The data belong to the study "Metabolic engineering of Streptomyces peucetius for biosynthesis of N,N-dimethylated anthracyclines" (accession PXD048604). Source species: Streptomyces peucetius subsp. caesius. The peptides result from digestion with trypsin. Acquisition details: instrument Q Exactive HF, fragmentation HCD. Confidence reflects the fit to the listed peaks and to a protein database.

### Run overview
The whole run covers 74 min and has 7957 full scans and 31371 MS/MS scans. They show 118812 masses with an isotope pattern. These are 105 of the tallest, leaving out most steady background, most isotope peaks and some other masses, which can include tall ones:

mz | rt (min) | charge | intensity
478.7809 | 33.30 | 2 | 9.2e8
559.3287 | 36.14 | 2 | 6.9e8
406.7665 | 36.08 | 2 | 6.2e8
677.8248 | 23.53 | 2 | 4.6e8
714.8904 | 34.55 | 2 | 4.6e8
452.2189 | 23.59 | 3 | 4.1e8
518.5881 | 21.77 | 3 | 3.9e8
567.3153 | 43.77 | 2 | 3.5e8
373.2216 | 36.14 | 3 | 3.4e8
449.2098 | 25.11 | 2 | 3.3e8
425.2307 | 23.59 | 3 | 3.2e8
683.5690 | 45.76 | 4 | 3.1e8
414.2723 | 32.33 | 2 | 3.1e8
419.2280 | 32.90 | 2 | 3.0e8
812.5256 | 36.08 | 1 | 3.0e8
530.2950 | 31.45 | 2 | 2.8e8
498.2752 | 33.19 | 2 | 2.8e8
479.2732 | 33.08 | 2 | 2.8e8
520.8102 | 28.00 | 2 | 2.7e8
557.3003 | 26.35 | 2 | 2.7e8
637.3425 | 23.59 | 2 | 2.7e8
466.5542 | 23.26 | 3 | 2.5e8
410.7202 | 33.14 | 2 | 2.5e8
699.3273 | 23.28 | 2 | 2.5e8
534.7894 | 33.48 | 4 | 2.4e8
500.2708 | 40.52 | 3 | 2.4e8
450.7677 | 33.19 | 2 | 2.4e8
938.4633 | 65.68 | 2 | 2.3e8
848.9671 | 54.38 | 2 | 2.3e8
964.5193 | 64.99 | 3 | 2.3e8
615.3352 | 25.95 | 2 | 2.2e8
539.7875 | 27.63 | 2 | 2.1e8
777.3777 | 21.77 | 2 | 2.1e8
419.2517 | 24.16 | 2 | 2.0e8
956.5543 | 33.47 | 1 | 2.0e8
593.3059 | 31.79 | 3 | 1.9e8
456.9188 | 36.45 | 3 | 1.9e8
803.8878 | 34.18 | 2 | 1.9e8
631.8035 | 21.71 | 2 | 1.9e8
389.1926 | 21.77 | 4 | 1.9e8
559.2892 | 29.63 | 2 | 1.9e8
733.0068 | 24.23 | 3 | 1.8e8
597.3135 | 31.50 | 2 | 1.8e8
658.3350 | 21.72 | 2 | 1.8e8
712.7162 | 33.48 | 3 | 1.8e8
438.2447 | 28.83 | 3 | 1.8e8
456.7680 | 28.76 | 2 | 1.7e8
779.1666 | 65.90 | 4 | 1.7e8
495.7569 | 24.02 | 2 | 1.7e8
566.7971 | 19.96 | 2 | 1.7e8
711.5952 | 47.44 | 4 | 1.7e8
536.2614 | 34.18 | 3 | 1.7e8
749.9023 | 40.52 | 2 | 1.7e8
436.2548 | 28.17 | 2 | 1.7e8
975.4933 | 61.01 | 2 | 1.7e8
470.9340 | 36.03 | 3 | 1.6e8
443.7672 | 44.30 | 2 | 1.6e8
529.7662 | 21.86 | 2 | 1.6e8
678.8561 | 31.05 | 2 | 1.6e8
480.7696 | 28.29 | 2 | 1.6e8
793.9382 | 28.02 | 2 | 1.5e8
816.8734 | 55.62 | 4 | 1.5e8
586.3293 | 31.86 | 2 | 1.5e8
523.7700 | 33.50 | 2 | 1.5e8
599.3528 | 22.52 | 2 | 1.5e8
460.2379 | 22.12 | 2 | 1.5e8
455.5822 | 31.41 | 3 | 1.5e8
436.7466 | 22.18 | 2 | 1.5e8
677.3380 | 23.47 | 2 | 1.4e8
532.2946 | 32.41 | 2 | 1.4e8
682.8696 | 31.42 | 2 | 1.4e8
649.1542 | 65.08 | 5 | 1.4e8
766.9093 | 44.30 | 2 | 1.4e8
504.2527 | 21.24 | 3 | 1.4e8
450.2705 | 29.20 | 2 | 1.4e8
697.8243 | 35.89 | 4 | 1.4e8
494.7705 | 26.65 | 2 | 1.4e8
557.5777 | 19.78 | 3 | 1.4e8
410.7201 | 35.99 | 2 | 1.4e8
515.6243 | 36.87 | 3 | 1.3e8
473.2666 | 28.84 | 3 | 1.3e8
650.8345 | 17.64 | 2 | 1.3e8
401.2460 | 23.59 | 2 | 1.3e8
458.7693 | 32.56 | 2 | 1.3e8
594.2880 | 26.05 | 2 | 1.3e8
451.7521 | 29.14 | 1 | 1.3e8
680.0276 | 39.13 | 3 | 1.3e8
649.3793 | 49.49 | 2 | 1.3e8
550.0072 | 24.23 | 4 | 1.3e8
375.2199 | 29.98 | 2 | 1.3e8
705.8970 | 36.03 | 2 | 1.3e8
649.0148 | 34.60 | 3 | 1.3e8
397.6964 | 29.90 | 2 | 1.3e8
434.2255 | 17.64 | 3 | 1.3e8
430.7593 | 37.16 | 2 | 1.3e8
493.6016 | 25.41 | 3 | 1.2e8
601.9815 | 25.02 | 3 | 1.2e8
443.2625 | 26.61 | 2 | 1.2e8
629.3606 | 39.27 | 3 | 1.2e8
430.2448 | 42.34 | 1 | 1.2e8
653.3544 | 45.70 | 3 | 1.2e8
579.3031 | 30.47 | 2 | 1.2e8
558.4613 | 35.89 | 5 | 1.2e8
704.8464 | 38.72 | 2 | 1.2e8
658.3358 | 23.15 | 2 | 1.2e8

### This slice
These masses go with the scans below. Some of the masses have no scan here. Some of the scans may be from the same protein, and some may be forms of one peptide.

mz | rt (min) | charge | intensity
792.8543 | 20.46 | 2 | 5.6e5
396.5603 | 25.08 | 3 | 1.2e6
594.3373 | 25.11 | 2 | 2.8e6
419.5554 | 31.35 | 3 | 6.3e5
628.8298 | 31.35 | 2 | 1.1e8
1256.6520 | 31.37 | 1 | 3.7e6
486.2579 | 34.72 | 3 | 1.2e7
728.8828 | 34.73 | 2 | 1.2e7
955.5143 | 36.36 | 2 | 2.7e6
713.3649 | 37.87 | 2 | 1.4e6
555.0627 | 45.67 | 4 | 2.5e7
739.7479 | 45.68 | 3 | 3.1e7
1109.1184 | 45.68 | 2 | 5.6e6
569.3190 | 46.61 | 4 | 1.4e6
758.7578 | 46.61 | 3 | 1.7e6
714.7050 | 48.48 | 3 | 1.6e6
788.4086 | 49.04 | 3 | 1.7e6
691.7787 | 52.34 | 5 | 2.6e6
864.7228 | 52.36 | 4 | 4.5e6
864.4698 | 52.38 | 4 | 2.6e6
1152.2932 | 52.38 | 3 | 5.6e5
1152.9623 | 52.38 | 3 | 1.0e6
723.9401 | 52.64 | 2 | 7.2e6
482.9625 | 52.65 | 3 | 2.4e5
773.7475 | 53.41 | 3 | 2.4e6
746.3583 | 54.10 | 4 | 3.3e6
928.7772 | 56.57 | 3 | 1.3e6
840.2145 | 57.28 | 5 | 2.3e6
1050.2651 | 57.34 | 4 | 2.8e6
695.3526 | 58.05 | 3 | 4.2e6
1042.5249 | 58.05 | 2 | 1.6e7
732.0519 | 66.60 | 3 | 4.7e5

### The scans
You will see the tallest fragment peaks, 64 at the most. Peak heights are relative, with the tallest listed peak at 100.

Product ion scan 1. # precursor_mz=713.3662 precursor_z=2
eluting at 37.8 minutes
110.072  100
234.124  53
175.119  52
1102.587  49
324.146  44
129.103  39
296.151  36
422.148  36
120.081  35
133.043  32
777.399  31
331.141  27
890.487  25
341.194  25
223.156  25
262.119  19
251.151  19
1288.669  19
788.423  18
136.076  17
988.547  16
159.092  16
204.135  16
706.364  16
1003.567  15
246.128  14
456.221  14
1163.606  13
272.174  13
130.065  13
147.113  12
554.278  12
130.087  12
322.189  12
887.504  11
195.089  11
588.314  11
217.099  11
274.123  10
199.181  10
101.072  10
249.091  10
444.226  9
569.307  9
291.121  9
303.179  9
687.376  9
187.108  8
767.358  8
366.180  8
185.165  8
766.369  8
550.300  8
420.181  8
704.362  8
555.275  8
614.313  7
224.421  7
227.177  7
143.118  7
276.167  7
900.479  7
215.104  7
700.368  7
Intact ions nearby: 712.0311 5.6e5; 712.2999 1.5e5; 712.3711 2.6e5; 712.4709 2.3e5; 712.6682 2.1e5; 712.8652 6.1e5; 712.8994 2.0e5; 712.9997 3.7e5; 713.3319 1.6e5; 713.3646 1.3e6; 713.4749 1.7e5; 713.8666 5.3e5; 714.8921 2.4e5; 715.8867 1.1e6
Assignments: imm(H) at 110.072 | imm(W) at 159.092 | y1 at 175.119 | a2 at 296.151 | b2 at 324.146 | b3-H2O at 420.181 | y6 at 588.314 | y7 at 687.376 | parent-H2O^2 at 704.362 | y8 at 788.423 | y9 at 887.504 | y10 at 988.547 | y11 at 1102.587 | y12 at 1288.669
Putative peptide: HWNTVTVGGLADR
Chance of being right: 99%
Probable co-eluting peptide: NFC(+57.02)IIAHIDHGK/2 at m/z 712.86, with y1 at 147.113 | y2 at 204.135 | b2 at 262.119 | y3 at 341.194 | b3 at 422.148 | y4 at 456.221 | y5 at 569.307 | y6 at 706.364 | y7 at 777.399 | y8 at 890.487 | y9 at 1003.567 | y10 at 1163.606

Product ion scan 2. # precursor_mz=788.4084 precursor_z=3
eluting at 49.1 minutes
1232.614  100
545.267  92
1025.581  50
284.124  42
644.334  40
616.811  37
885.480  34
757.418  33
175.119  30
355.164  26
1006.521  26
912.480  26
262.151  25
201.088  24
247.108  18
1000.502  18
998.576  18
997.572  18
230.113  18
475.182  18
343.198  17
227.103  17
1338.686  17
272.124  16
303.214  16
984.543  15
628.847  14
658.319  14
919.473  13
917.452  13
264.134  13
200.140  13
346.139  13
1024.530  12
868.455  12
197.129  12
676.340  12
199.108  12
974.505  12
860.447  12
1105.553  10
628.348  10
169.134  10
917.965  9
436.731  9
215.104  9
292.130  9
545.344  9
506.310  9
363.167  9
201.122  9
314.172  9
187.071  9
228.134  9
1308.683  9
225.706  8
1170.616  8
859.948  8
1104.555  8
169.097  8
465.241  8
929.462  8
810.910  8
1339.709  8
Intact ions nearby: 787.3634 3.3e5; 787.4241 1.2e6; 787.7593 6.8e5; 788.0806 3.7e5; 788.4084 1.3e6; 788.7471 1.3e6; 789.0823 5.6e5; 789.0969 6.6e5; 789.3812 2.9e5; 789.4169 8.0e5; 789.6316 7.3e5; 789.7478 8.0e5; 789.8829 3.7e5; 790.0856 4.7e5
Assignments: y1 at 175.119 | int TGA at 230.113 | a2 at 264.134 | int AEA at 272.124 | b2 at 292.130 | y2 at 303.214 | int EAL at 314.172 | int ITGA at 343.198 | b3-NH3 at 346.139 | b3 at 363.167 | b4-NH3 at 475.182 | y4 at 545.344 | y11^2 at 616.811 | b6-H2O at 658.319 | b6 at 676.340 | b10-H2O at 1000.502 | y9 at 1006.521 | y11 at 1232.614
Putative peptide: QYAEALITGALPESGTTDIEKR
Chance of being right: 90%

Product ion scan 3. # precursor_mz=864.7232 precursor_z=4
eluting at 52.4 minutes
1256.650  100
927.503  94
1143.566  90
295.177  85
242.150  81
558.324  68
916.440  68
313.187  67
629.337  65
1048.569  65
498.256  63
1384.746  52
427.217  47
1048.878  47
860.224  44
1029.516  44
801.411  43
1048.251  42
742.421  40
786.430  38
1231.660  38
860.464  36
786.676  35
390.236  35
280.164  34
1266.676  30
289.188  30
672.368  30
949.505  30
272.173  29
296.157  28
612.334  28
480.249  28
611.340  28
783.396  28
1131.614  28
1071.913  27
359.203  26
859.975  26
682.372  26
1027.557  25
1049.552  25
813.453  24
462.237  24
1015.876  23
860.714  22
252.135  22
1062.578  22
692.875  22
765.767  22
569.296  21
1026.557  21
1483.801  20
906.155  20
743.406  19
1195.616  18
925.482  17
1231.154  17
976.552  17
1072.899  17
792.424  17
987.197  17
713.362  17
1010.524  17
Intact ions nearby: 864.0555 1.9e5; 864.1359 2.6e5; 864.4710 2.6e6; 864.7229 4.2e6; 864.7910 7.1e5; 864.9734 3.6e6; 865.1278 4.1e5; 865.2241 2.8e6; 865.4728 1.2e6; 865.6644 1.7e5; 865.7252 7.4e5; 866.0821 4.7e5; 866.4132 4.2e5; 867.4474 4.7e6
Assignments: b2 at 242.150 | y3 at 289.188 | b3-H2O at 295.177 | b3-NH3 at 296.157 | b3 at 313.187 | y4 at 390.236 | int PSLE at 427.217 | b5-NH3 at 480.249 | int PSLEA at 498.256 | y6 at 558.324 | int PSLEAI at 611.340 | y7 at 672.368 | y13^2 at 692.875 | y8-H2O at 783.396 | b8-H2O at 792.424 | y8 at 801.411 | parent-H2O^4 at 859.975 | parent-NH3^4 at 860.224 | y26^3 at 906.155 | y9 at 916.440 | y18^2 at 976.552 | y29^3 at 1015.876 | b20-NH3^2 at 1027.557 | y10 at 1029.516 | b11-NH3 at 1048.569 | y20^2 at 1062.578 | y31^3 at 1071.913 | y11 at 1143.566 | y23^2 at 1231.154 | y23^2 iso1 at 1231.660 | y12 at 1256.650 | y24^2 at 1266.676 | y13 at 1384.746 | y14 at 1483.801
Putative peptide: QIAPSLEAIAAEHGDKIQVVKLNIDENPATAAK isolated at M+1
Chance of being right: 99%

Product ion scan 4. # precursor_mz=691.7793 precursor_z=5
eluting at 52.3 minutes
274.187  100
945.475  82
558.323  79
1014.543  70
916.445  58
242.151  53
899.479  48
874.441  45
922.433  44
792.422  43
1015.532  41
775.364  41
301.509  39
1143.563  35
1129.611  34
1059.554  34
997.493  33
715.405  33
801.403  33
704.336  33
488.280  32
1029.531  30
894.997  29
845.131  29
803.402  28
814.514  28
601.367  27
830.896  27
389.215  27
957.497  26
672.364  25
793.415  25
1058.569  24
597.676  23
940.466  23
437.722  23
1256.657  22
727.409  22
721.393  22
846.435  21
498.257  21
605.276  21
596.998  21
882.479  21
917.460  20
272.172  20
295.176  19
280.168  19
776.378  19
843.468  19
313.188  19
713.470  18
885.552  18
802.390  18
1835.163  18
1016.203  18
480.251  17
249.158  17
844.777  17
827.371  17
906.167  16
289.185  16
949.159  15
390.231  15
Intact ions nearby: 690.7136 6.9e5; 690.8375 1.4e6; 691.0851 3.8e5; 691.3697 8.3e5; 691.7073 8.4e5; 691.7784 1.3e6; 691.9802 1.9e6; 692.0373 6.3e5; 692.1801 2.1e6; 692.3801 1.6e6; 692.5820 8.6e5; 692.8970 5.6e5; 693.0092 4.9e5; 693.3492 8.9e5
Assignments: b2 at 242.151 | y3 at 289.185 | b3-H2O at 295.176 | b3 at 313.188 | y4 at 390.231 | b5-NH3 at 480.251 | int PSLEA at 498.257 | y6 at 558.323 | y7 at 672.364 | b7-H2O at 721.393 | b8-H2O at 792.422 | b8-NH3 at 793.415 | y8 at 801.403 | y24^3 at 844.777 | y25^3 at 882.479 | y26^3 at 906.167 | y9 at 916.445 | y27^3 at 949.159 | y10 at 1029.531 | y11 at 1143.563 | y12 at 1256.657
Putative peptide: QIAPSLEAIAAEHGDKIQVVKLNIDENPATAAK
Chance of being right: 90%
Probable co-eluting peptide: AFRDDVVAAIGNQNLVDVR/3 at m/z 691.37, with y2 at 274.187 | y3 at 389.215 | y4 at 488.280 | y5 at 601.367 | b6 at 704.336 | y6 at 715.405 | b7 at 803.402 | y7 at 843.468 | b8 at 874.441 | b9 at 945.475

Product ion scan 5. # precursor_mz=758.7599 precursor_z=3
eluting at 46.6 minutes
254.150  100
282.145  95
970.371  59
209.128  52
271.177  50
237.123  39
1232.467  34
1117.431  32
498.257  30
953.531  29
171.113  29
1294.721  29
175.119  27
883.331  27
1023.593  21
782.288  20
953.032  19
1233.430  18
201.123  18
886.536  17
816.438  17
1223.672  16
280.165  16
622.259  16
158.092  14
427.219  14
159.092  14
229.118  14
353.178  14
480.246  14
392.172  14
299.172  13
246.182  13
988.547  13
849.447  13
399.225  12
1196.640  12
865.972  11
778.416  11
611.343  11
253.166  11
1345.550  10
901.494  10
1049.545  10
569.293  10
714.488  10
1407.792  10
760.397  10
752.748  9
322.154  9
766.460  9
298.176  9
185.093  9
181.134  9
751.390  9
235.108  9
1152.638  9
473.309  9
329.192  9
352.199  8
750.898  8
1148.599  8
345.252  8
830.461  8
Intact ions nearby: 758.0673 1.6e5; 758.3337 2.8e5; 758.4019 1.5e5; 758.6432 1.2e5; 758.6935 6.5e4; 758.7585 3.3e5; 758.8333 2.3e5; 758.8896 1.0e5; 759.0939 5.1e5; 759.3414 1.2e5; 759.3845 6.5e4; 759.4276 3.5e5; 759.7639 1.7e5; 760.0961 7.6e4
Assignments: none
Putative peptide: not identified

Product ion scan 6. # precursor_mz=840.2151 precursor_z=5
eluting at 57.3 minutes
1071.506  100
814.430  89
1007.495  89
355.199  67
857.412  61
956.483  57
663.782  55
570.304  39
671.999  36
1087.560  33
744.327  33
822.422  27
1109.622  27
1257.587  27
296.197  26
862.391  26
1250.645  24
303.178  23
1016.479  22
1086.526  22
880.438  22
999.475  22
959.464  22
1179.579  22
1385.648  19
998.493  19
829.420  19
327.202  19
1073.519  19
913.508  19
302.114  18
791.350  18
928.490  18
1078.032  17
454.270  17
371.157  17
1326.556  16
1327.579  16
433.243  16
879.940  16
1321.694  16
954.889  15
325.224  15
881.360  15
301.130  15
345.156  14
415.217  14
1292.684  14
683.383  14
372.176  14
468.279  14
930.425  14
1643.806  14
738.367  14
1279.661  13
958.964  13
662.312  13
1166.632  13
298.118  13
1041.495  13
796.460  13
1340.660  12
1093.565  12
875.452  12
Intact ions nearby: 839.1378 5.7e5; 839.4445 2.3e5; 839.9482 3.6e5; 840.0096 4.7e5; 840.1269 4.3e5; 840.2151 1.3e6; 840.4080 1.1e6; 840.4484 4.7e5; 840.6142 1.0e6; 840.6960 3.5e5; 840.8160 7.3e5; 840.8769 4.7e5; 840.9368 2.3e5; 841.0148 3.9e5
Assignments: int PVV at 296.197 | int DW at 302.114 | int NLV at 327.202 | int WGT at 345.156 | int TGPV at 355.199 | int PGTN(+0.98) at 371.157 | y4 at 433.243 | y5 at 570.304 | y18^3 at 671.999 | y6 at 683.383 | b7 at 744.327 | y7 at 796.460 | y14^2 at 822.422 | a8 at 829.420 | b8 at 857.412 | y15^2 at 879.940 | y15^2 iso1 at 880.438 | a9 at 928.490 | b9 at 956.483 | y17^2 at 958.964 | y17^2 iso1 at 959.464 | y18-H2O^2 at 998.493 | y18^2 at 1007.495 | b19^2 at 1041.495 | b10 at 1071.506 | y20-NH3^2 at 1078.032 | y20^2 at 1086.526 | y21^2 at 1179.579 | y10 at 1250.645 | b11 at 1257.587 | y11 at 1321.694 | b12 at 1385.648 | y14 at 1643.806
Putative peptide: SVDRDGNLVDWQTGPVVWGTPGTN(+0.98)GQHAYYQLIHQGTK isolated at M+1
Chance of being right: 90%

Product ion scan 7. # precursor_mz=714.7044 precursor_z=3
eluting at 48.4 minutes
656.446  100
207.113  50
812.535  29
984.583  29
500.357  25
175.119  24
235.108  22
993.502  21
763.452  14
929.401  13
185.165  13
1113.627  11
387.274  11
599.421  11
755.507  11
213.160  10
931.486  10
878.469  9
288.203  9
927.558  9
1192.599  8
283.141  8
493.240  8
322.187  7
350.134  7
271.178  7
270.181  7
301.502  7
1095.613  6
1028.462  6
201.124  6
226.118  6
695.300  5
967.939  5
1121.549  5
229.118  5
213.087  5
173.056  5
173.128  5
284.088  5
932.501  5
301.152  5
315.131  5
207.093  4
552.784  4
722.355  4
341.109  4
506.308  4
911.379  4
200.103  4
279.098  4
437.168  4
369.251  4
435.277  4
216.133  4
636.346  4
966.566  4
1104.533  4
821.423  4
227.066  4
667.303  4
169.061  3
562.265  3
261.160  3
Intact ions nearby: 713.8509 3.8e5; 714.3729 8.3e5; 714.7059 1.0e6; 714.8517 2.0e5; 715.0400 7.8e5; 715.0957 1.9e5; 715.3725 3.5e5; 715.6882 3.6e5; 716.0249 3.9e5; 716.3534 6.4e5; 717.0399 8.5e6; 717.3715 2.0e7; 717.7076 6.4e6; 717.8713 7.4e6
Assignments: int GD at 173.056 | y1 at 175.119 | int VL-CO at 185.165 | int VE-CO at 201.124 | a2 at 207.113 | int VL at 213.160 | int SK at 216.133 | int VE at 229.118 | b2 at 235.108 | int GVL at 270.181 | y2-NH3 at 271.178 | int YD at 279.098 | y2 at 288.203 | b3 at 350.134 | int VGVL at 369.251 | y3 at 387.274 | b4 at 437.168 | y4 at 500.357 | y5 at 599.421 | y6 at 656.446 | y7 at 755.507 | y8 at 812.535 | y9 at 927.558 | b9 at 929.401 | y10-H2O at 966.566 | y10 at 984.583 | b10 at 1028.462 | y11-H2O at 1095.613 | y11 at 1113.627
Putative peptide: AYDSKGSGYVEGDGVGVLVLR isolated at M+1
Chance of being right: 99%

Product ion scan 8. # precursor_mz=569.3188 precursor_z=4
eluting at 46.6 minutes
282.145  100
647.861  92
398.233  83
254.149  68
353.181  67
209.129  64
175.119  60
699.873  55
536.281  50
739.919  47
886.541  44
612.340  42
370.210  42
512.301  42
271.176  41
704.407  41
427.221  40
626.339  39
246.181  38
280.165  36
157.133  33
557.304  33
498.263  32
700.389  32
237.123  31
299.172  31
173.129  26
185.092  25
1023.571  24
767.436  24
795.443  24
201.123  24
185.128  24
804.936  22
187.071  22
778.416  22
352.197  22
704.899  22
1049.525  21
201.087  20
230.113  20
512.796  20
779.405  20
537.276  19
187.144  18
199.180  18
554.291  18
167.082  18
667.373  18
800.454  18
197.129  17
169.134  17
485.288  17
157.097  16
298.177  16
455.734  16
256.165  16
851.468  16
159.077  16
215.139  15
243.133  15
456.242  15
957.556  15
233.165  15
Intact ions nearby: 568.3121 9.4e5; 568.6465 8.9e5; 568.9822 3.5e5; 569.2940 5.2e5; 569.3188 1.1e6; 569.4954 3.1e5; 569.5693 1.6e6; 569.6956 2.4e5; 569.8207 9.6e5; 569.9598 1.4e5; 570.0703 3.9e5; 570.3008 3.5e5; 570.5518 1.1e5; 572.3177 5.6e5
Assignments: int PS-CO at 157.097 | int IA-CO at 157.133 | int PS-H2O at 167.082 | y3^2 at 173.129 | int PS at 185.092 | int IA at 185.128 | int EA at 201.087 | int SL at 201.123 | int LE-CO at 215.139 | int LE at 243.133 | y2 at 246.181 | int AIA at 256.165 | a2 at 271.176 | int PSL-H2O at 280.165 | b2-NH3 at 282.145 | int PSL at 298.177 | b2 at 299.172 | b3-H2O at 352.197 | b3-NH3 at 353.181 | b3 at 370.210 | int PSLE at 427.221 | y9^2 at 512.301 | b5-H2O at 536.281 | b5-NH3 at 537.276 | b5 at 554.291 | y11^2 at 612.340 | y12^2 at 647.861 | b6 at 667.373 | y13^2 at 704.407 | y14^2 at 739.919 | b7-H2O at 778.416 | b7-NH3 at 779.405 | y15-H2O^2 at 795.443 | y8 at 886.541
Putative peptide: (+57.02)-QIAPSLEAIAAEHGDKIQVVK
Chance of being right: 50%

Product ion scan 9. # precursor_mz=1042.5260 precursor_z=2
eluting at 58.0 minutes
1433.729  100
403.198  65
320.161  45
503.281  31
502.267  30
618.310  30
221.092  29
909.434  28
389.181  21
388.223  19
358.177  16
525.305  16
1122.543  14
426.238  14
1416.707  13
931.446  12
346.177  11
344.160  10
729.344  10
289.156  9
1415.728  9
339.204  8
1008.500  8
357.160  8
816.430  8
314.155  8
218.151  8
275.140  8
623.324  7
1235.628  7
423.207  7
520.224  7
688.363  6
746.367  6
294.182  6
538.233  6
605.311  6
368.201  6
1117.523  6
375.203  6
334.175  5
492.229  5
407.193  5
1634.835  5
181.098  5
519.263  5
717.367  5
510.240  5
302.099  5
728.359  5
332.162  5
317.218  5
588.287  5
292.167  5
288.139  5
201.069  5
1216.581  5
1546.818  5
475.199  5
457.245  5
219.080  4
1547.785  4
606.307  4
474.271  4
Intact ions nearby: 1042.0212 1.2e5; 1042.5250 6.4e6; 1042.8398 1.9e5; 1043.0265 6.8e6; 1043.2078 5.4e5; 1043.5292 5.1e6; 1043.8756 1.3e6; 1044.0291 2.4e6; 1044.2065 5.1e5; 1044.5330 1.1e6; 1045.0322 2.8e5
Assignments: int MS-H2O at 201.069 | y2 at 218.151 | int MS at 219.080 | b2 at 221.092 | int GVM at 288.139 | a3 at 292.167 | int N(+0.98)GE at 302.099 | int MSI-H2O at 314.155 | y3 at 317.218 | b3 at 320.161 | int MSI at 332.162 | int PTLN at 426.238 | y5 at 503.281 | a5 at 510.240 | b5-H2O at 520.224 | int PTLNV at 525.305 | b5 at 538.233 | y6 at 618.310 | int PTLNVY at 688.363 | y13^2 at 717.367 | y7-H2O at 728.359 | y7-NH3 at 729.344 | y7 at 746.367 | y8 at 909.434 | y9 at 1008.500 | y10 at 1122.543 | y11 at 1235.628 | y13-H2O at 1415.728 | y13-NH3 at 1416.707 | y13 at 1433.729 | y14 at 1546.818
Putative peptide: YGVMSIPTLNVYQN(+0.98)GEVAK
Chance of being right: 95%

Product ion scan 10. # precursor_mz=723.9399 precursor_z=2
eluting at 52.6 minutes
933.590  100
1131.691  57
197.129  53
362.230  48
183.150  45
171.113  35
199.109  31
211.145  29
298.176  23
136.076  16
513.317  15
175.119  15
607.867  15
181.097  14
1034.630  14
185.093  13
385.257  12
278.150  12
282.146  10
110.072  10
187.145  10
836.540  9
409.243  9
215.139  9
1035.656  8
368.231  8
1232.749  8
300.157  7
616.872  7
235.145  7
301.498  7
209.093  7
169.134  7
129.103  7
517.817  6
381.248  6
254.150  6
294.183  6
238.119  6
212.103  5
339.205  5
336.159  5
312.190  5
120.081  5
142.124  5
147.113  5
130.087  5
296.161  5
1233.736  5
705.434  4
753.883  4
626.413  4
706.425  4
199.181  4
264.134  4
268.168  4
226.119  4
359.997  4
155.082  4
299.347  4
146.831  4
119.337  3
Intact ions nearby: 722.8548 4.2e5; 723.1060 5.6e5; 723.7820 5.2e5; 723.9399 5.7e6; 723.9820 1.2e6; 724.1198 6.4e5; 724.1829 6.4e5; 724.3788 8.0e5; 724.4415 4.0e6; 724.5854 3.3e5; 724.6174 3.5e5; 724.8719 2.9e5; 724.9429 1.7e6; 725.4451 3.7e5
Assignments: int LG at 171.113 | y1 at 175.119 | int TP-H2O at 181.097 | int PI-CO at 183.150 | a2 at 187.145 | b2-H2O at 197.129 | int TP at 199.109 | int PI at 211.145 | b2 at 215.139 | int GAP at 226.119 | int PLG at 268.168 | int PTP-H2O at 278.150 | int TTP-H2O at 282.146 | int TPI-H2O at 294.183 | int PTP at 296.161 | b3-H2O at 298.176 | int TTP at 300.157 | int TPI at 312.190 | int PLGA at 339.205 | y7^2 at 362.230 | y3-NH3 at 368.231 | int IPLG at 381.248 | y3 at 385.257 | int PTPI at 409.243 | y5 at 513.317 | y10^2 at 517.817 | y12-H2O^2 at 607.867 | y12^2 at 616.872 | b7-H2O at 706.425 | y8 at 836.540 | y9 at 933.590 | y10 at 1034.630 | y11 at 1131.691 | y12 at 1232.749
Putative peptide: LTTPTPIPLGAPIR
Chance of being right: 99%

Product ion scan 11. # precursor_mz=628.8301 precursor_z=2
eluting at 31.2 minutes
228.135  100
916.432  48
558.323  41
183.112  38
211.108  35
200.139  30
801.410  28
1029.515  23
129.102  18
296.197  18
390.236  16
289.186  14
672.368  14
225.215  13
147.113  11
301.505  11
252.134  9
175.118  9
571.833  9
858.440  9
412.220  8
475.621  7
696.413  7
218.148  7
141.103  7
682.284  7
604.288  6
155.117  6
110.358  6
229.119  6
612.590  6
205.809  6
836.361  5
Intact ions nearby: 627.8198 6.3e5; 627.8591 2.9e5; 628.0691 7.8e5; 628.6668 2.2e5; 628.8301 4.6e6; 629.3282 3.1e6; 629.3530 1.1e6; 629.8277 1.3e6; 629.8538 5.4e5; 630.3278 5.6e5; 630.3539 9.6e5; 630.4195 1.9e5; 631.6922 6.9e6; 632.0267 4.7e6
Relative to scan 4, this peptide measures about 2198.21 Da lighter. Shared peaks include that scan's y3, y4, y6, y7, y8, y9 and y10.
Assignments: y1-H2O at 129.102 | y1 at 147.113 | a2 at 200.139 | b2-NH3 at 211.108 | y2 at 218.148 | b2 at 228.135 | int ID at 229.119 | y3 at 289.186 | y4 at 390.236 | int PATAA at 412.220 | y6 at 558.323 | y7 at 672.368 | y8 at 801.410 | y9 at 916.432 | y10 at 1029.515
Putative peptide: LNIDENPATAAK
Chance of being right: 99%

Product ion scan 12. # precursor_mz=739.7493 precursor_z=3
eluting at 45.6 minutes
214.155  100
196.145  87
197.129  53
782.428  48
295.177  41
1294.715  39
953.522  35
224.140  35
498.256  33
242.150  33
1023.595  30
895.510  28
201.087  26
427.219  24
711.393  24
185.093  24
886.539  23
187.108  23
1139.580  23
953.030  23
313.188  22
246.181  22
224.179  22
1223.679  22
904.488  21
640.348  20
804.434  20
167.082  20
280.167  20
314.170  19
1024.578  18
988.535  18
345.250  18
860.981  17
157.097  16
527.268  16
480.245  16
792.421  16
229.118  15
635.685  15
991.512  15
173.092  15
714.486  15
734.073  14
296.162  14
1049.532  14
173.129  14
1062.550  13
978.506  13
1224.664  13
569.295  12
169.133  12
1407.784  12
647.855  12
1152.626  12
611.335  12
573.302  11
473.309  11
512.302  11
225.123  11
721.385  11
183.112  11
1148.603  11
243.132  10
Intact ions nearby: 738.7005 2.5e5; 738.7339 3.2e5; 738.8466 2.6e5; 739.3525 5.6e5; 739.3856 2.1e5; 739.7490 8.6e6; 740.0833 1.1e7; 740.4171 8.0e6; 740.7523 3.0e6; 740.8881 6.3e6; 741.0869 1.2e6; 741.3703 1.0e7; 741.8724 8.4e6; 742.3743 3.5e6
Assignments: int PS-CO at 157.097 | int PS-H2O at 167.082 | int EA-CO at 173.092 | y3^2 at 173.129 | int PS at 185.093 | int EA at 201.087 | a2 at 214.155 | b2-H2O at 224.140 | b2-NH3 at 225.123 | b2 at 242.150 | int LE at 243.132 | y2 at 246.181 | b3-H2O at 295.177 | b3-NH3 at 296.162 | b3 at 313.188 | int LEA at 314.170 | y3 at 345.250 | int PSLE at 427.219 | y4 at 473.309 | b5-NH3 at 480.245 | int PSLEA at 498.256 | y9^2 at 512.302 | y18^3 at 635.685 | y12^2 at 647.855 | y6 at 714.486 | b7-H2O at 721.385 | parent-NH3^3 at 734.073 | b8-H2O at 792.421 | y15^2 at 804.434 | y16^2 at 860.981 | y8 at 886.539 | y17-H2O^2 at 895.510 | y17^2 at 904.488 | y18^2 at 953.030 | y19^2 at 988.535 | y9 at 1023.595 | y10 at 1152.626 | y11 at 1223.679 | y12 at 1294.715 | y13 at 1407.784
Putative peptide: QIAPSLEAIAAEHGDKIQVVK
Chance of being right: 99%

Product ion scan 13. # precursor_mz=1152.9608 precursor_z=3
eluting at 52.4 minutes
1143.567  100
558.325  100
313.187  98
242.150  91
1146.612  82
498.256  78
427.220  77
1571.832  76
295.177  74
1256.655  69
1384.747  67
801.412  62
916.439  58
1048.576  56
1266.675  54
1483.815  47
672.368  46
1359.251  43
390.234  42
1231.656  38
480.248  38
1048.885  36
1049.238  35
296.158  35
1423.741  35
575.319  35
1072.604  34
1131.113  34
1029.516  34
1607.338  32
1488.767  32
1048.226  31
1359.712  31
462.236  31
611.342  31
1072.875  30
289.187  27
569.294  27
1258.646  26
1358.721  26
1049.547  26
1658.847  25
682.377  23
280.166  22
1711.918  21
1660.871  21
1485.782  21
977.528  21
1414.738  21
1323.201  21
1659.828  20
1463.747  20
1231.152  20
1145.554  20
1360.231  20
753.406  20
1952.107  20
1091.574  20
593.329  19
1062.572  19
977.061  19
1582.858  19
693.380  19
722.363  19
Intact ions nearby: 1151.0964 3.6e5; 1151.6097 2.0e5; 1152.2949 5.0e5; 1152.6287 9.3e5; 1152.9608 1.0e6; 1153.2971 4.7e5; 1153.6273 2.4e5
Assignments: b2 at 242.150 | y3 at 289.187 | b3-H2O at 295.177 | b3-NH3 at 296.158 | b3 at 313.187 | y4 at 390.234 | int PSLE at 427.220 | b5-NH3 at 480.248 | int PSLEA at 498.256 | y6 at 558.325 | b6-NH3 at 593.329 | int PSLEAI at 611.342 | y7 at 672.368 | b7-NH3 at 722.363 | y8 at 801.412 | y9 at 916.439 | b10-NH3 at 977.528 | y10 at 1029.516 | y30^3 at 1048.226 | b11-NH3 at 1048.576 | y20^2 at 1062.572 | y21^2 at 1131.113 | y11 at 1143.567 | parent-NH3^3 at 1146.612 | y23^2 at 1231.152 | y23^2 iso1 at 1231.656 | y12 at 1256.655 | y24^2 at 1266.675 | y25^2 at 1323.201 | y26^2 at 1358.721 | y13 at 1384.747 | y27-NH3^2 at 1414.738 | y14 at 1483.815 | b28-H2O^2 at 1488.767 | y30^2 at 1571.832 | y15 at 1582.858 | y31^2 at 1607.338 | y18 at 1952.107
Putative peptide: QIAPSLEAIAAEHGDKIQVVKLNIDENPATAAK isolated at M+2
Chance of being right: 98%

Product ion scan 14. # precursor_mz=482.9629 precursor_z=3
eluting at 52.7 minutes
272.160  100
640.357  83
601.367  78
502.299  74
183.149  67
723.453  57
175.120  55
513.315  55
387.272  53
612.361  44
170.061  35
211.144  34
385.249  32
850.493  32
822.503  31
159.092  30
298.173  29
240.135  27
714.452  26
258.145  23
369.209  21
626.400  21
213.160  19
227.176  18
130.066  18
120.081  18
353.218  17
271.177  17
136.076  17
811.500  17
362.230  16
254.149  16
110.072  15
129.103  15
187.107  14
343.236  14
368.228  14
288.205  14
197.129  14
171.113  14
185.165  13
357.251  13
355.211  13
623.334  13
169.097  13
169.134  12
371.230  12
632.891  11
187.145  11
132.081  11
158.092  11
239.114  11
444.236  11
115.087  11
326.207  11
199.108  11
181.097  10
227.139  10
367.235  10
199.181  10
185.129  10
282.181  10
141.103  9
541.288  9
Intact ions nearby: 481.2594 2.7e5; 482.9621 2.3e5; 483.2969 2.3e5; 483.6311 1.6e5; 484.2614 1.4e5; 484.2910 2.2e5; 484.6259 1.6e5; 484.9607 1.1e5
The same neutral mass as scan 10, in a different charge state and at about the same time. The peaks in common include scan 10's y1, y5 and y7^2.
Assignments: y1-NH3 at 158.092 | y1 at 175.120 | a2 at 187.145 | b2-H2O at 197.129 | y2-NH3 at 271.177 | int API at 282.181 | y2 at 288.205 | b3-H2O at 298.173 | y7^2 at 362.230 | y3-NH3 at 368.228 | y5 at 513.315 | y6 at 626.400 | y7 at 723.453
Putative peptide: LTTPTPIPLGAPIR
Chance of being right: 90%

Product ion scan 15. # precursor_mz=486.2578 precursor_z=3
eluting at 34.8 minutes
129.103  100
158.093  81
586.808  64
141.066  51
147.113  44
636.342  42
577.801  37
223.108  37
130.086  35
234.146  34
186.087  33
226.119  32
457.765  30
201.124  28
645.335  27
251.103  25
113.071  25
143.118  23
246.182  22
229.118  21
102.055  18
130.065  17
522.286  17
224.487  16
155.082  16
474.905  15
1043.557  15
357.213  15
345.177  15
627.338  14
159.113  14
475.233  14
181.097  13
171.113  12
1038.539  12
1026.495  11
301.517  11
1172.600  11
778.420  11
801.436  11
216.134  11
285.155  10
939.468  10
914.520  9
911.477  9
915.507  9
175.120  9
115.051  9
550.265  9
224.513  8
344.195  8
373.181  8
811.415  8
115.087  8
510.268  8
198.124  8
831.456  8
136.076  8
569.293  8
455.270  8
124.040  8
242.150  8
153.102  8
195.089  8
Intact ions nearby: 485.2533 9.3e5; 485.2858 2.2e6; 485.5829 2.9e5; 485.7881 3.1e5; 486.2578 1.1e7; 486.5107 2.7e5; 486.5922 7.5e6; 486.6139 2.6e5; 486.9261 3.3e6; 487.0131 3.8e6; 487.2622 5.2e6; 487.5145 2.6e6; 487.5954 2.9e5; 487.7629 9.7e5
Assignments: imm(E) at 102.055 | y1-H2O at 129.103 | y1-NH3 at 130.086 | int AV-CO at 143.118 | y1 at 147.113 | a2 at 158.093 | int AV at 171.113 | b2 at 186.087 | int VE-CO at 201.124 | y2-H2O at 216.134 | int VE at 229.118 | y2 at 234.146 | b3 at 285.155 | y3-H2O at 344.195 | y3-NH3 at 345.177 | y7^2 at 457.765 | y8^2 at 522.286 | y9-H2O^2 at 577.801 | y9^2 at 586.808 | y10-H2O^2 at 627.338 | y10^2 at 636.342 | y5 at 645.335 | y6 at 801.436 | y7 at 914.520 | y8 at 1043.557 | y9 at 1172.600
Putative peptide: NAVEEIRPWQSK
Chance of being right: 99%

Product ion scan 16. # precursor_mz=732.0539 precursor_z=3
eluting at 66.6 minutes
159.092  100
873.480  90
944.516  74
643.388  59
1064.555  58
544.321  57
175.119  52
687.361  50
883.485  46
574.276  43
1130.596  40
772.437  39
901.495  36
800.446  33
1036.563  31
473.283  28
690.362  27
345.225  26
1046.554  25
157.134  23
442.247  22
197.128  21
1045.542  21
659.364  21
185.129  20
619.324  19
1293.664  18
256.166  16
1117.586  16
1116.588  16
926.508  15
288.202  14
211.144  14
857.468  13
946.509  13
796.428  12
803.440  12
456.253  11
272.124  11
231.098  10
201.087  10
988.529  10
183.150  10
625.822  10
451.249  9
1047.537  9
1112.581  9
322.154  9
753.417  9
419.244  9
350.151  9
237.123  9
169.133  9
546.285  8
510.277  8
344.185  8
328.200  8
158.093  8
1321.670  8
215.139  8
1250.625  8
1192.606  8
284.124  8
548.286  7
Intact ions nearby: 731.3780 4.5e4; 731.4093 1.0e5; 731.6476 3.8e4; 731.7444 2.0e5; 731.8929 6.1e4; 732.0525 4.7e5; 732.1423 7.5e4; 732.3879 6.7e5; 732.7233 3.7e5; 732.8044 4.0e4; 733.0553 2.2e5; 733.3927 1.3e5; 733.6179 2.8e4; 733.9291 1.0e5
Assignments: y1-NH3 at 158.093 | imm(W) at 159.092 | y1 at 175.119 | int LT-H2O at 197.128 | int LT at 215.139 | int TE at 231.098 | y2 at 288.202 | int YW-CO at 322.154 | y3-NH3 at 328.200 | b7^2 at 344.185 | y3 at 345.225 | int YW at 350.151 | b9-H2O^2 at 442.247 | b9^2 at 451.249 | y4-NH3 at 456.253 | y4 at 473.283 | y5 at 544.321 | a6 at 546.285 | b6 at 574.276 | b11^2 at 625.822 | y6 at 643.388 | a7 at 659.364 | b7 at 687.361 | y7 at 772.437 | b8 at 800.446 | y8 at 873.480 | b9-H2O at 883.485 | b9 at 901.495 | y9-H2O at 926.508 | y9 at 944.516 | a10 at 1036.563 | b10-H2O at 1046.554 | b10-NH3 at 1047.537 | b10 at 1064.555 | y10-H2O at 1112.581 | y10 at 1130.596 | b11 at 1250.625 | y11 at 1293.664 | b12 at 1321.670
Putative peptide: RAGASMILTYWATEVAQGLR
Chance of being right: 99%

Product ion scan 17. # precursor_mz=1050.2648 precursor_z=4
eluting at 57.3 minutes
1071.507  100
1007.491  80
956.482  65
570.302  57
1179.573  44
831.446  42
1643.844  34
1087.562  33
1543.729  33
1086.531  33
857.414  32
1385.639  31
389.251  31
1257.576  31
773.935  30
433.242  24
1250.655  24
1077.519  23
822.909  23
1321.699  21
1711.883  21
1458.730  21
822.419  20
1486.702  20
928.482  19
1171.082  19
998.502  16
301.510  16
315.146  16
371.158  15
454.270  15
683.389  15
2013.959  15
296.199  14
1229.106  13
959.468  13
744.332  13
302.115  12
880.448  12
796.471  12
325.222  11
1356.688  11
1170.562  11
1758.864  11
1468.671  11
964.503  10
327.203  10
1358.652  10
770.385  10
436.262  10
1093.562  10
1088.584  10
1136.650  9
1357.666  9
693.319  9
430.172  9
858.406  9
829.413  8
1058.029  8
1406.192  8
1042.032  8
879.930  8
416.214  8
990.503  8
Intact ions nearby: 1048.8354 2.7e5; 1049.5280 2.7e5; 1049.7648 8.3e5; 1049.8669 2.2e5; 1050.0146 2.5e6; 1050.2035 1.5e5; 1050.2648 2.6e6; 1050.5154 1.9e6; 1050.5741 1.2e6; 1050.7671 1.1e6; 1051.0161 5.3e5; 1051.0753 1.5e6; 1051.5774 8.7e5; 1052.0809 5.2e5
Assignments: int PVV at 296.199 | int DW at 302.115 | int WQ at 315.146 | int NLV at 327.203 | int PGTN(+0.98) at 371.158 | y4-NH3 at 416.214 | int DWQ at 430.172 | y4 at 433.242 | y5 at 570.302 | y6 at 683.389 | b12^2 at 693.319 | b7 at 744.332 | y7 at 796.471 | y14^2 at 822.419 | b8 at 857.414 | y15^2 at 879.930 | a9 at 928.482 | b9 at 956.482 | y18-H2O^2 at 998.502 | y18^2 at 1007.491 | y19^2 at 1058.029 | b10 at 1071.507 | y20-H2O^2 at 1077.519 | y20^2 at 1086.531 | y21-H2O^2 at 1170.562 | y21^2 at 1179.573 | y22^2 at 1229.106 | y10 at 1250.655 | b11 at 1257.576 | y11 at 1321.699 | b12 at 1385.639 | y26^2 at 1406.192 | y12 at 1458.730 | b13-H2O at 1468.671 | b13 at 1486.702 | b14 at 1543.729 | y14 at 1643.844 | y15 at 1758.864 | y18 at 2013.959
Putative peptide: SVDRDGNLVDWQTGPVVWGTPGTN(+0.98)GQHAYYQLIHQGTK isolated at M+2
Chance of being right: 90%

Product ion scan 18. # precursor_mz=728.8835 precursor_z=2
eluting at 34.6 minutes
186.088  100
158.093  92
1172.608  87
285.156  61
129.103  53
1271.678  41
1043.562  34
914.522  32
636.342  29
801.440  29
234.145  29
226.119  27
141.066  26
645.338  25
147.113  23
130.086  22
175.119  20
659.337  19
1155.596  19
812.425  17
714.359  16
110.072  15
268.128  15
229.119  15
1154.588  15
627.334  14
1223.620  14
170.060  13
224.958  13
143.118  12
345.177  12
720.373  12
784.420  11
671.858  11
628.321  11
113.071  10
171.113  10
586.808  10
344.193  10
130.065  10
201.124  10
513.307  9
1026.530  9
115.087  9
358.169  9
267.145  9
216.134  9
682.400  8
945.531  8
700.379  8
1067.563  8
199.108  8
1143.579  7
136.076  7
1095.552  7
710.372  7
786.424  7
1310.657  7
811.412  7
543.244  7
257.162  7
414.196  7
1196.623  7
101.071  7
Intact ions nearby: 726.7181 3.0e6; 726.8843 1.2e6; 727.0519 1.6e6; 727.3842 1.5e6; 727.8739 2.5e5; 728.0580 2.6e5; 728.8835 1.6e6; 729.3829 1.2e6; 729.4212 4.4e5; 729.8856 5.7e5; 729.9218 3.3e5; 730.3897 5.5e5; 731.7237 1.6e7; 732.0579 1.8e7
Same neutral mass as scan 15, in a different charge state and at about the same time. The peaks in common include scan 15's y2, y5, y6, y7, y8, y9, y9^2 and y10^2.
Assignments: imm(Q) at 101.071 | y1-H2O at 129.103 | y1-NH3 at 130.086 | int AV-CO at 143.118 | y1 at 147.113 | a2 at 158.093 | int AV at 171.113 | b2 at 186.088 | int VE-CO at 201.124 | y2-H2O at 216.134 | int VE at 229.119 | y2 at 234.145 | a3 at 257.162 | b3-H2O at 267.145 | b3-NH3 at 268.128 | b3 at 285.156 | y3-H2O at 344.193 | y3-NH3 at 345.177 | b4 at 414.196 | b5 at 543.244 | y9^2 at 586.808 | y10^2 at 636.342 | y5 at 645.338 | y11^2 at 671.858 | parent-NH3^2 at 720.373 | y6 at 801.440 | b7 at 812.425 | y7 at 914.522 | y8-NH3 at 1026.530 | y8 at 1043.562 | a9 at 1067.563 | b9 at 1095.552 | y9-H2O at 1154.588 | y9-H2O iso1 at 1155.596 | y9 at 1172.608 | b10 at 1223.620 | y10 at 1271.678 | b11 at 1310.657
Putative peptide: NAVEEIRPWQSK
Chance of being right: 99%

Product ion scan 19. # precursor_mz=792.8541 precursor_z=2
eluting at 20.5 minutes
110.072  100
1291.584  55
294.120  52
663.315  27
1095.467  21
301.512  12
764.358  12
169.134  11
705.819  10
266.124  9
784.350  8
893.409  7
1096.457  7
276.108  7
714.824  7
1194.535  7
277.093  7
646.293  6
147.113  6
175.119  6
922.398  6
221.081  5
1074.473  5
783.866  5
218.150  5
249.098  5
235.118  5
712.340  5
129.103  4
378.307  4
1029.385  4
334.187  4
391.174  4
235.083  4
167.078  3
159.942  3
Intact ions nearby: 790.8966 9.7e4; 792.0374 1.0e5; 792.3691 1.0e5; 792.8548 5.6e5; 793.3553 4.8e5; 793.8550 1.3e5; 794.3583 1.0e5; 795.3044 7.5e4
Assignments: imm(H) at 110.072 | y1-H2O at 129.103 | y1 at 147.113 | y2 at 218.150 | int HP at 235.118 | a2 at 266.124 | b2-H2O at 276.108 | b2-NH3 at 277.093 | b2 at 294.120 | int HPV at 334.187 | b3 at 391.174 | y12^2 at 646.293 | y6 at 663.315 | y13-H2O^2 at 705.819 | y13^2 at 714.824 | y7 at 764.358 | parent-NH3^2 at 784.350 | y8 at 893.409 | b8 at 922.398 | y10 at 1095.467 | y11 at 1194.535 | y12 at 1291.584
Putative peptide: (+42.01)-NHPVSDETPTC(+57.02)SAK
Chance of being right: 99%

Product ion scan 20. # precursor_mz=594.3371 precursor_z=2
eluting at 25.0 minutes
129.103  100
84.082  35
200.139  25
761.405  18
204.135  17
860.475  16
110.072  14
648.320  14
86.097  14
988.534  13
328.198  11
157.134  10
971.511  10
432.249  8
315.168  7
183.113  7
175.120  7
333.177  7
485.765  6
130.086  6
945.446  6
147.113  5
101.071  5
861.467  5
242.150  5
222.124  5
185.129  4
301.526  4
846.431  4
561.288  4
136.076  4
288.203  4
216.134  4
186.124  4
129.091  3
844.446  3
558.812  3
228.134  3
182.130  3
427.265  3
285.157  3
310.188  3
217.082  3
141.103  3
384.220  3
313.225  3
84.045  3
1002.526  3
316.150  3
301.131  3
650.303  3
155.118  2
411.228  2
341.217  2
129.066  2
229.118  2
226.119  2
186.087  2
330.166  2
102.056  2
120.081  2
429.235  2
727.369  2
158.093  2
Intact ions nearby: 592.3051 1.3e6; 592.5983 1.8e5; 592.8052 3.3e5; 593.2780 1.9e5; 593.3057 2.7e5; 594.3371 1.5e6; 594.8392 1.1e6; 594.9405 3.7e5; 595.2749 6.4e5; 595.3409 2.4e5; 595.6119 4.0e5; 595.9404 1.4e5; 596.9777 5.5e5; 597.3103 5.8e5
Assignments: imm(E-H2O) at 84.045 | imm(K-NH3) at 84.082 | imm(L/I) at 86.097 | imm(Q) at 101.071 | imm(E) at 102.056 | y1-H2O at 129.103 | y1-NH3 at 130.086 | y1 at 147.113 | b2-H2O at 182.130 | b2-NH3 at 183.113 | y2-H2O at 186.124 | b2 at 200.139 | y2 at 204.135 | int SE at 217.082 | int QV at 228.134 | int EV at 229.118 | b3-H2O at 310.188 | y3-H2O at 315.168 | y3-NH3 at 316.150 | b3 at 328.198 | int LSE at 330.166 | y3 at 333.177 | int QVL at 341.217 | b4 at 427.265 | int VLSE at 429.235 | y4 at 432.249 | y9-H2O^2 at 485.765 | y10^2 at 558.812 | y5 at 561.288 | y6 at 648.320 | y7 at 761.405 | y8 at 860.475 | y9-NH3 at 971.511 | y9 at 988.534
Putative peptide: AKQVLSEVEGK
Chance of being right: 99%

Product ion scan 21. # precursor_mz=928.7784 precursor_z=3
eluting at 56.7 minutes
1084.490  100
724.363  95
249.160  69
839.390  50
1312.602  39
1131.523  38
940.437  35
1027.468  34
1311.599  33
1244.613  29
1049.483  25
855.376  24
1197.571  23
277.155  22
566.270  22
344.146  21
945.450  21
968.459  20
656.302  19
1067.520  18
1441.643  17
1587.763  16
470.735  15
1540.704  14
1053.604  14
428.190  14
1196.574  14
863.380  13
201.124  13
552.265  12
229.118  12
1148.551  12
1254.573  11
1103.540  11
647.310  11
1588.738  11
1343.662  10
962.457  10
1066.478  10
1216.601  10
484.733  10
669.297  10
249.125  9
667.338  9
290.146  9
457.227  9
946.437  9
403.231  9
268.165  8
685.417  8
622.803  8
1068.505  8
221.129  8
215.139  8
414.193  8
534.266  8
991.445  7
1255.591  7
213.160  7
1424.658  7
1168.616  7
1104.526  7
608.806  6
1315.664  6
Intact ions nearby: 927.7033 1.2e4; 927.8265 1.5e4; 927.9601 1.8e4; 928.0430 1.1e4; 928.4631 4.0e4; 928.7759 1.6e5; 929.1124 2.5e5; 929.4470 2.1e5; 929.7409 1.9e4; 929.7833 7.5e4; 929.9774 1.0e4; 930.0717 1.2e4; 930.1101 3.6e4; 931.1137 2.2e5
Assignments: int VE-CO at 201.124 | int IV at 213.160 | int VE at 229.118 | a2 at 249.160 | b2 at 277.155 | y2 at 290.146 | int VED at 344.146 | y3 at 403.231 | int IVED at 457.227 | b9^2 at 566.270 | b10^2 at 622.803 | y5 at 667.338 | int PDRDGQ at 669.297 | y6 at 724.363 | y7 at 839.390 | y8 at 940.437 | b8 at 945.450 | y9 at 1027.468 | y10-H2O at 1066.478 | y10 at 1084.490 | b9 at 1131.523 | y20^2 at 1148.551 | y11 at 1197.571 | b10 at 1244.613 | y22^2 at 1254.573 | y12 at 1312.602 | b11 at 1343.662 | y13 at 1441.643 | y14 at 1540.704 | b13 at 1587.763
Putative peptide: IYPDRDGQWIVEDLGSTN(+0.98)GTYLDR
Chance of being right: 99%

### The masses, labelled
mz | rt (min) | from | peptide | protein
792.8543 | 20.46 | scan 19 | (+42.01)-NHPVSDETPTC(+57.02)SAK | -
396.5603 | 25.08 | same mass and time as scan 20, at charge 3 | AKQVLSEVEGK | -
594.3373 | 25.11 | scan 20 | AKQVLSEVEGK | -
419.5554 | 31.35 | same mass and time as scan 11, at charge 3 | LNIDENPATAAK | trxA
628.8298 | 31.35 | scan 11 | LNIDENPATAAK | trxA
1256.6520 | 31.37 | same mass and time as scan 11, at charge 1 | LNIDENPATAAK | trxA
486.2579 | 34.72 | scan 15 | NAVEEIRPWQSK | -
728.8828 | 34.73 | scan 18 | NAVEEIRPWQSK | -
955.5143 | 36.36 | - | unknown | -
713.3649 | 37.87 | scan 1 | HWNTVTVGGLADR | -
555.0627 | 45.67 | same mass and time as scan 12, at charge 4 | QIAPSLEAIAAEHGDKIQVVK | trxA
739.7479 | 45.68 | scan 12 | QIAPSLEAIAAEHGDKIQVVK | trxA
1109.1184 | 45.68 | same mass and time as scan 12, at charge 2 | QIAPSLEAIAAEHGDKIQVVK | trxA
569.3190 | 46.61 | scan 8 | (+57.02)-QIAPSLEAIAAEHGDKIQVVK (uncertain) | trxA, if the peptide is right
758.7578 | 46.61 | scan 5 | unknown | -
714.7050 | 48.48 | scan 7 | AYDSKGSGYVEGDGVGVLVLR isolated at M+1 | -
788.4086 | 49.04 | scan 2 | QYAEALITGALPESGTTDIEKR | -
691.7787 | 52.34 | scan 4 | QIAPSLEAIAAEHGDKIQVVKLNIDENPATAAK | trxA
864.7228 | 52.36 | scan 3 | QIAPSLEAIAAEHGDKIQVVKLNIDENPATAAK isolated at M+1 | trxA
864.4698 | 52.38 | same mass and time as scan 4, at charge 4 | QIAPSLEAIAAEHGDKIQVVKLNIDENPATAAK | trxA
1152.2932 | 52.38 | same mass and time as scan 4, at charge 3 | QIAPSLEAIAAEHGDKIQVVKLNIDENPATAAK | trxA
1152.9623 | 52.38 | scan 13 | QIAPSLEAIAAEHGDKIQVVKLNIDENPATAAK isolated at M+2 | trxA
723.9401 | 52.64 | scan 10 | LTTPTPIPLGAPIR | FHA domain-containing protein (A0ABY6I8I2)
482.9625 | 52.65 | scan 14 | LTTPTPIPLGAPIR | FHA domain-containing protein (A0ABY6I8I2)
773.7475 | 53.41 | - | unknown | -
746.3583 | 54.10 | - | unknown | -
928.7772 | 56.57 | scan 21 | IYPDRDGQWIVEDLGSTN(+0.98)GTYLDR | FHA domain-containing protein (A0ABY6I8I2)
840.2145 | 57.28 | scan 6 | SVDRDGNLVDWQTGPVVWGTPGTN(+0.98)GQHAYYQLIHQGTK isolated at M+1 | -
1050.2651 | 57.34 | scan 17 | SVDRDGNLVDWQTGPVVWGTPGTN(+0.98)GQHAYYQLIHQGTK isolated at M+2 | -
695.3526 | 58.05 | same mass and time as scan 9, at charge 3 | YGVMSIPTLNVYQN(+0.98)GEVAK | trxA
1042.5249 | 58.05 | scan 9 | YGVMSIPTLNVYQN(+0.98)GEVAK | trxA
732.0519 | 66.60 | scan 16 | RAGASMILTYWATEVAQGLR | -

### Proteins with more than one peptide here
- Scans 3, 4, 9, 11, 12 and 13: 4 peptides of Thioredoxin (trxA, A0ABY6I993). These scans cover residues 38-89 of its 110 residues. Scan 8 may belong here too.
- Scans 10, 14 and 21: 2 peptides of FHA domain-containing protein (OGH68_18785, A0ABY6I8I2). These scans cover residues 121-144 and 147-160 of its 170 residues.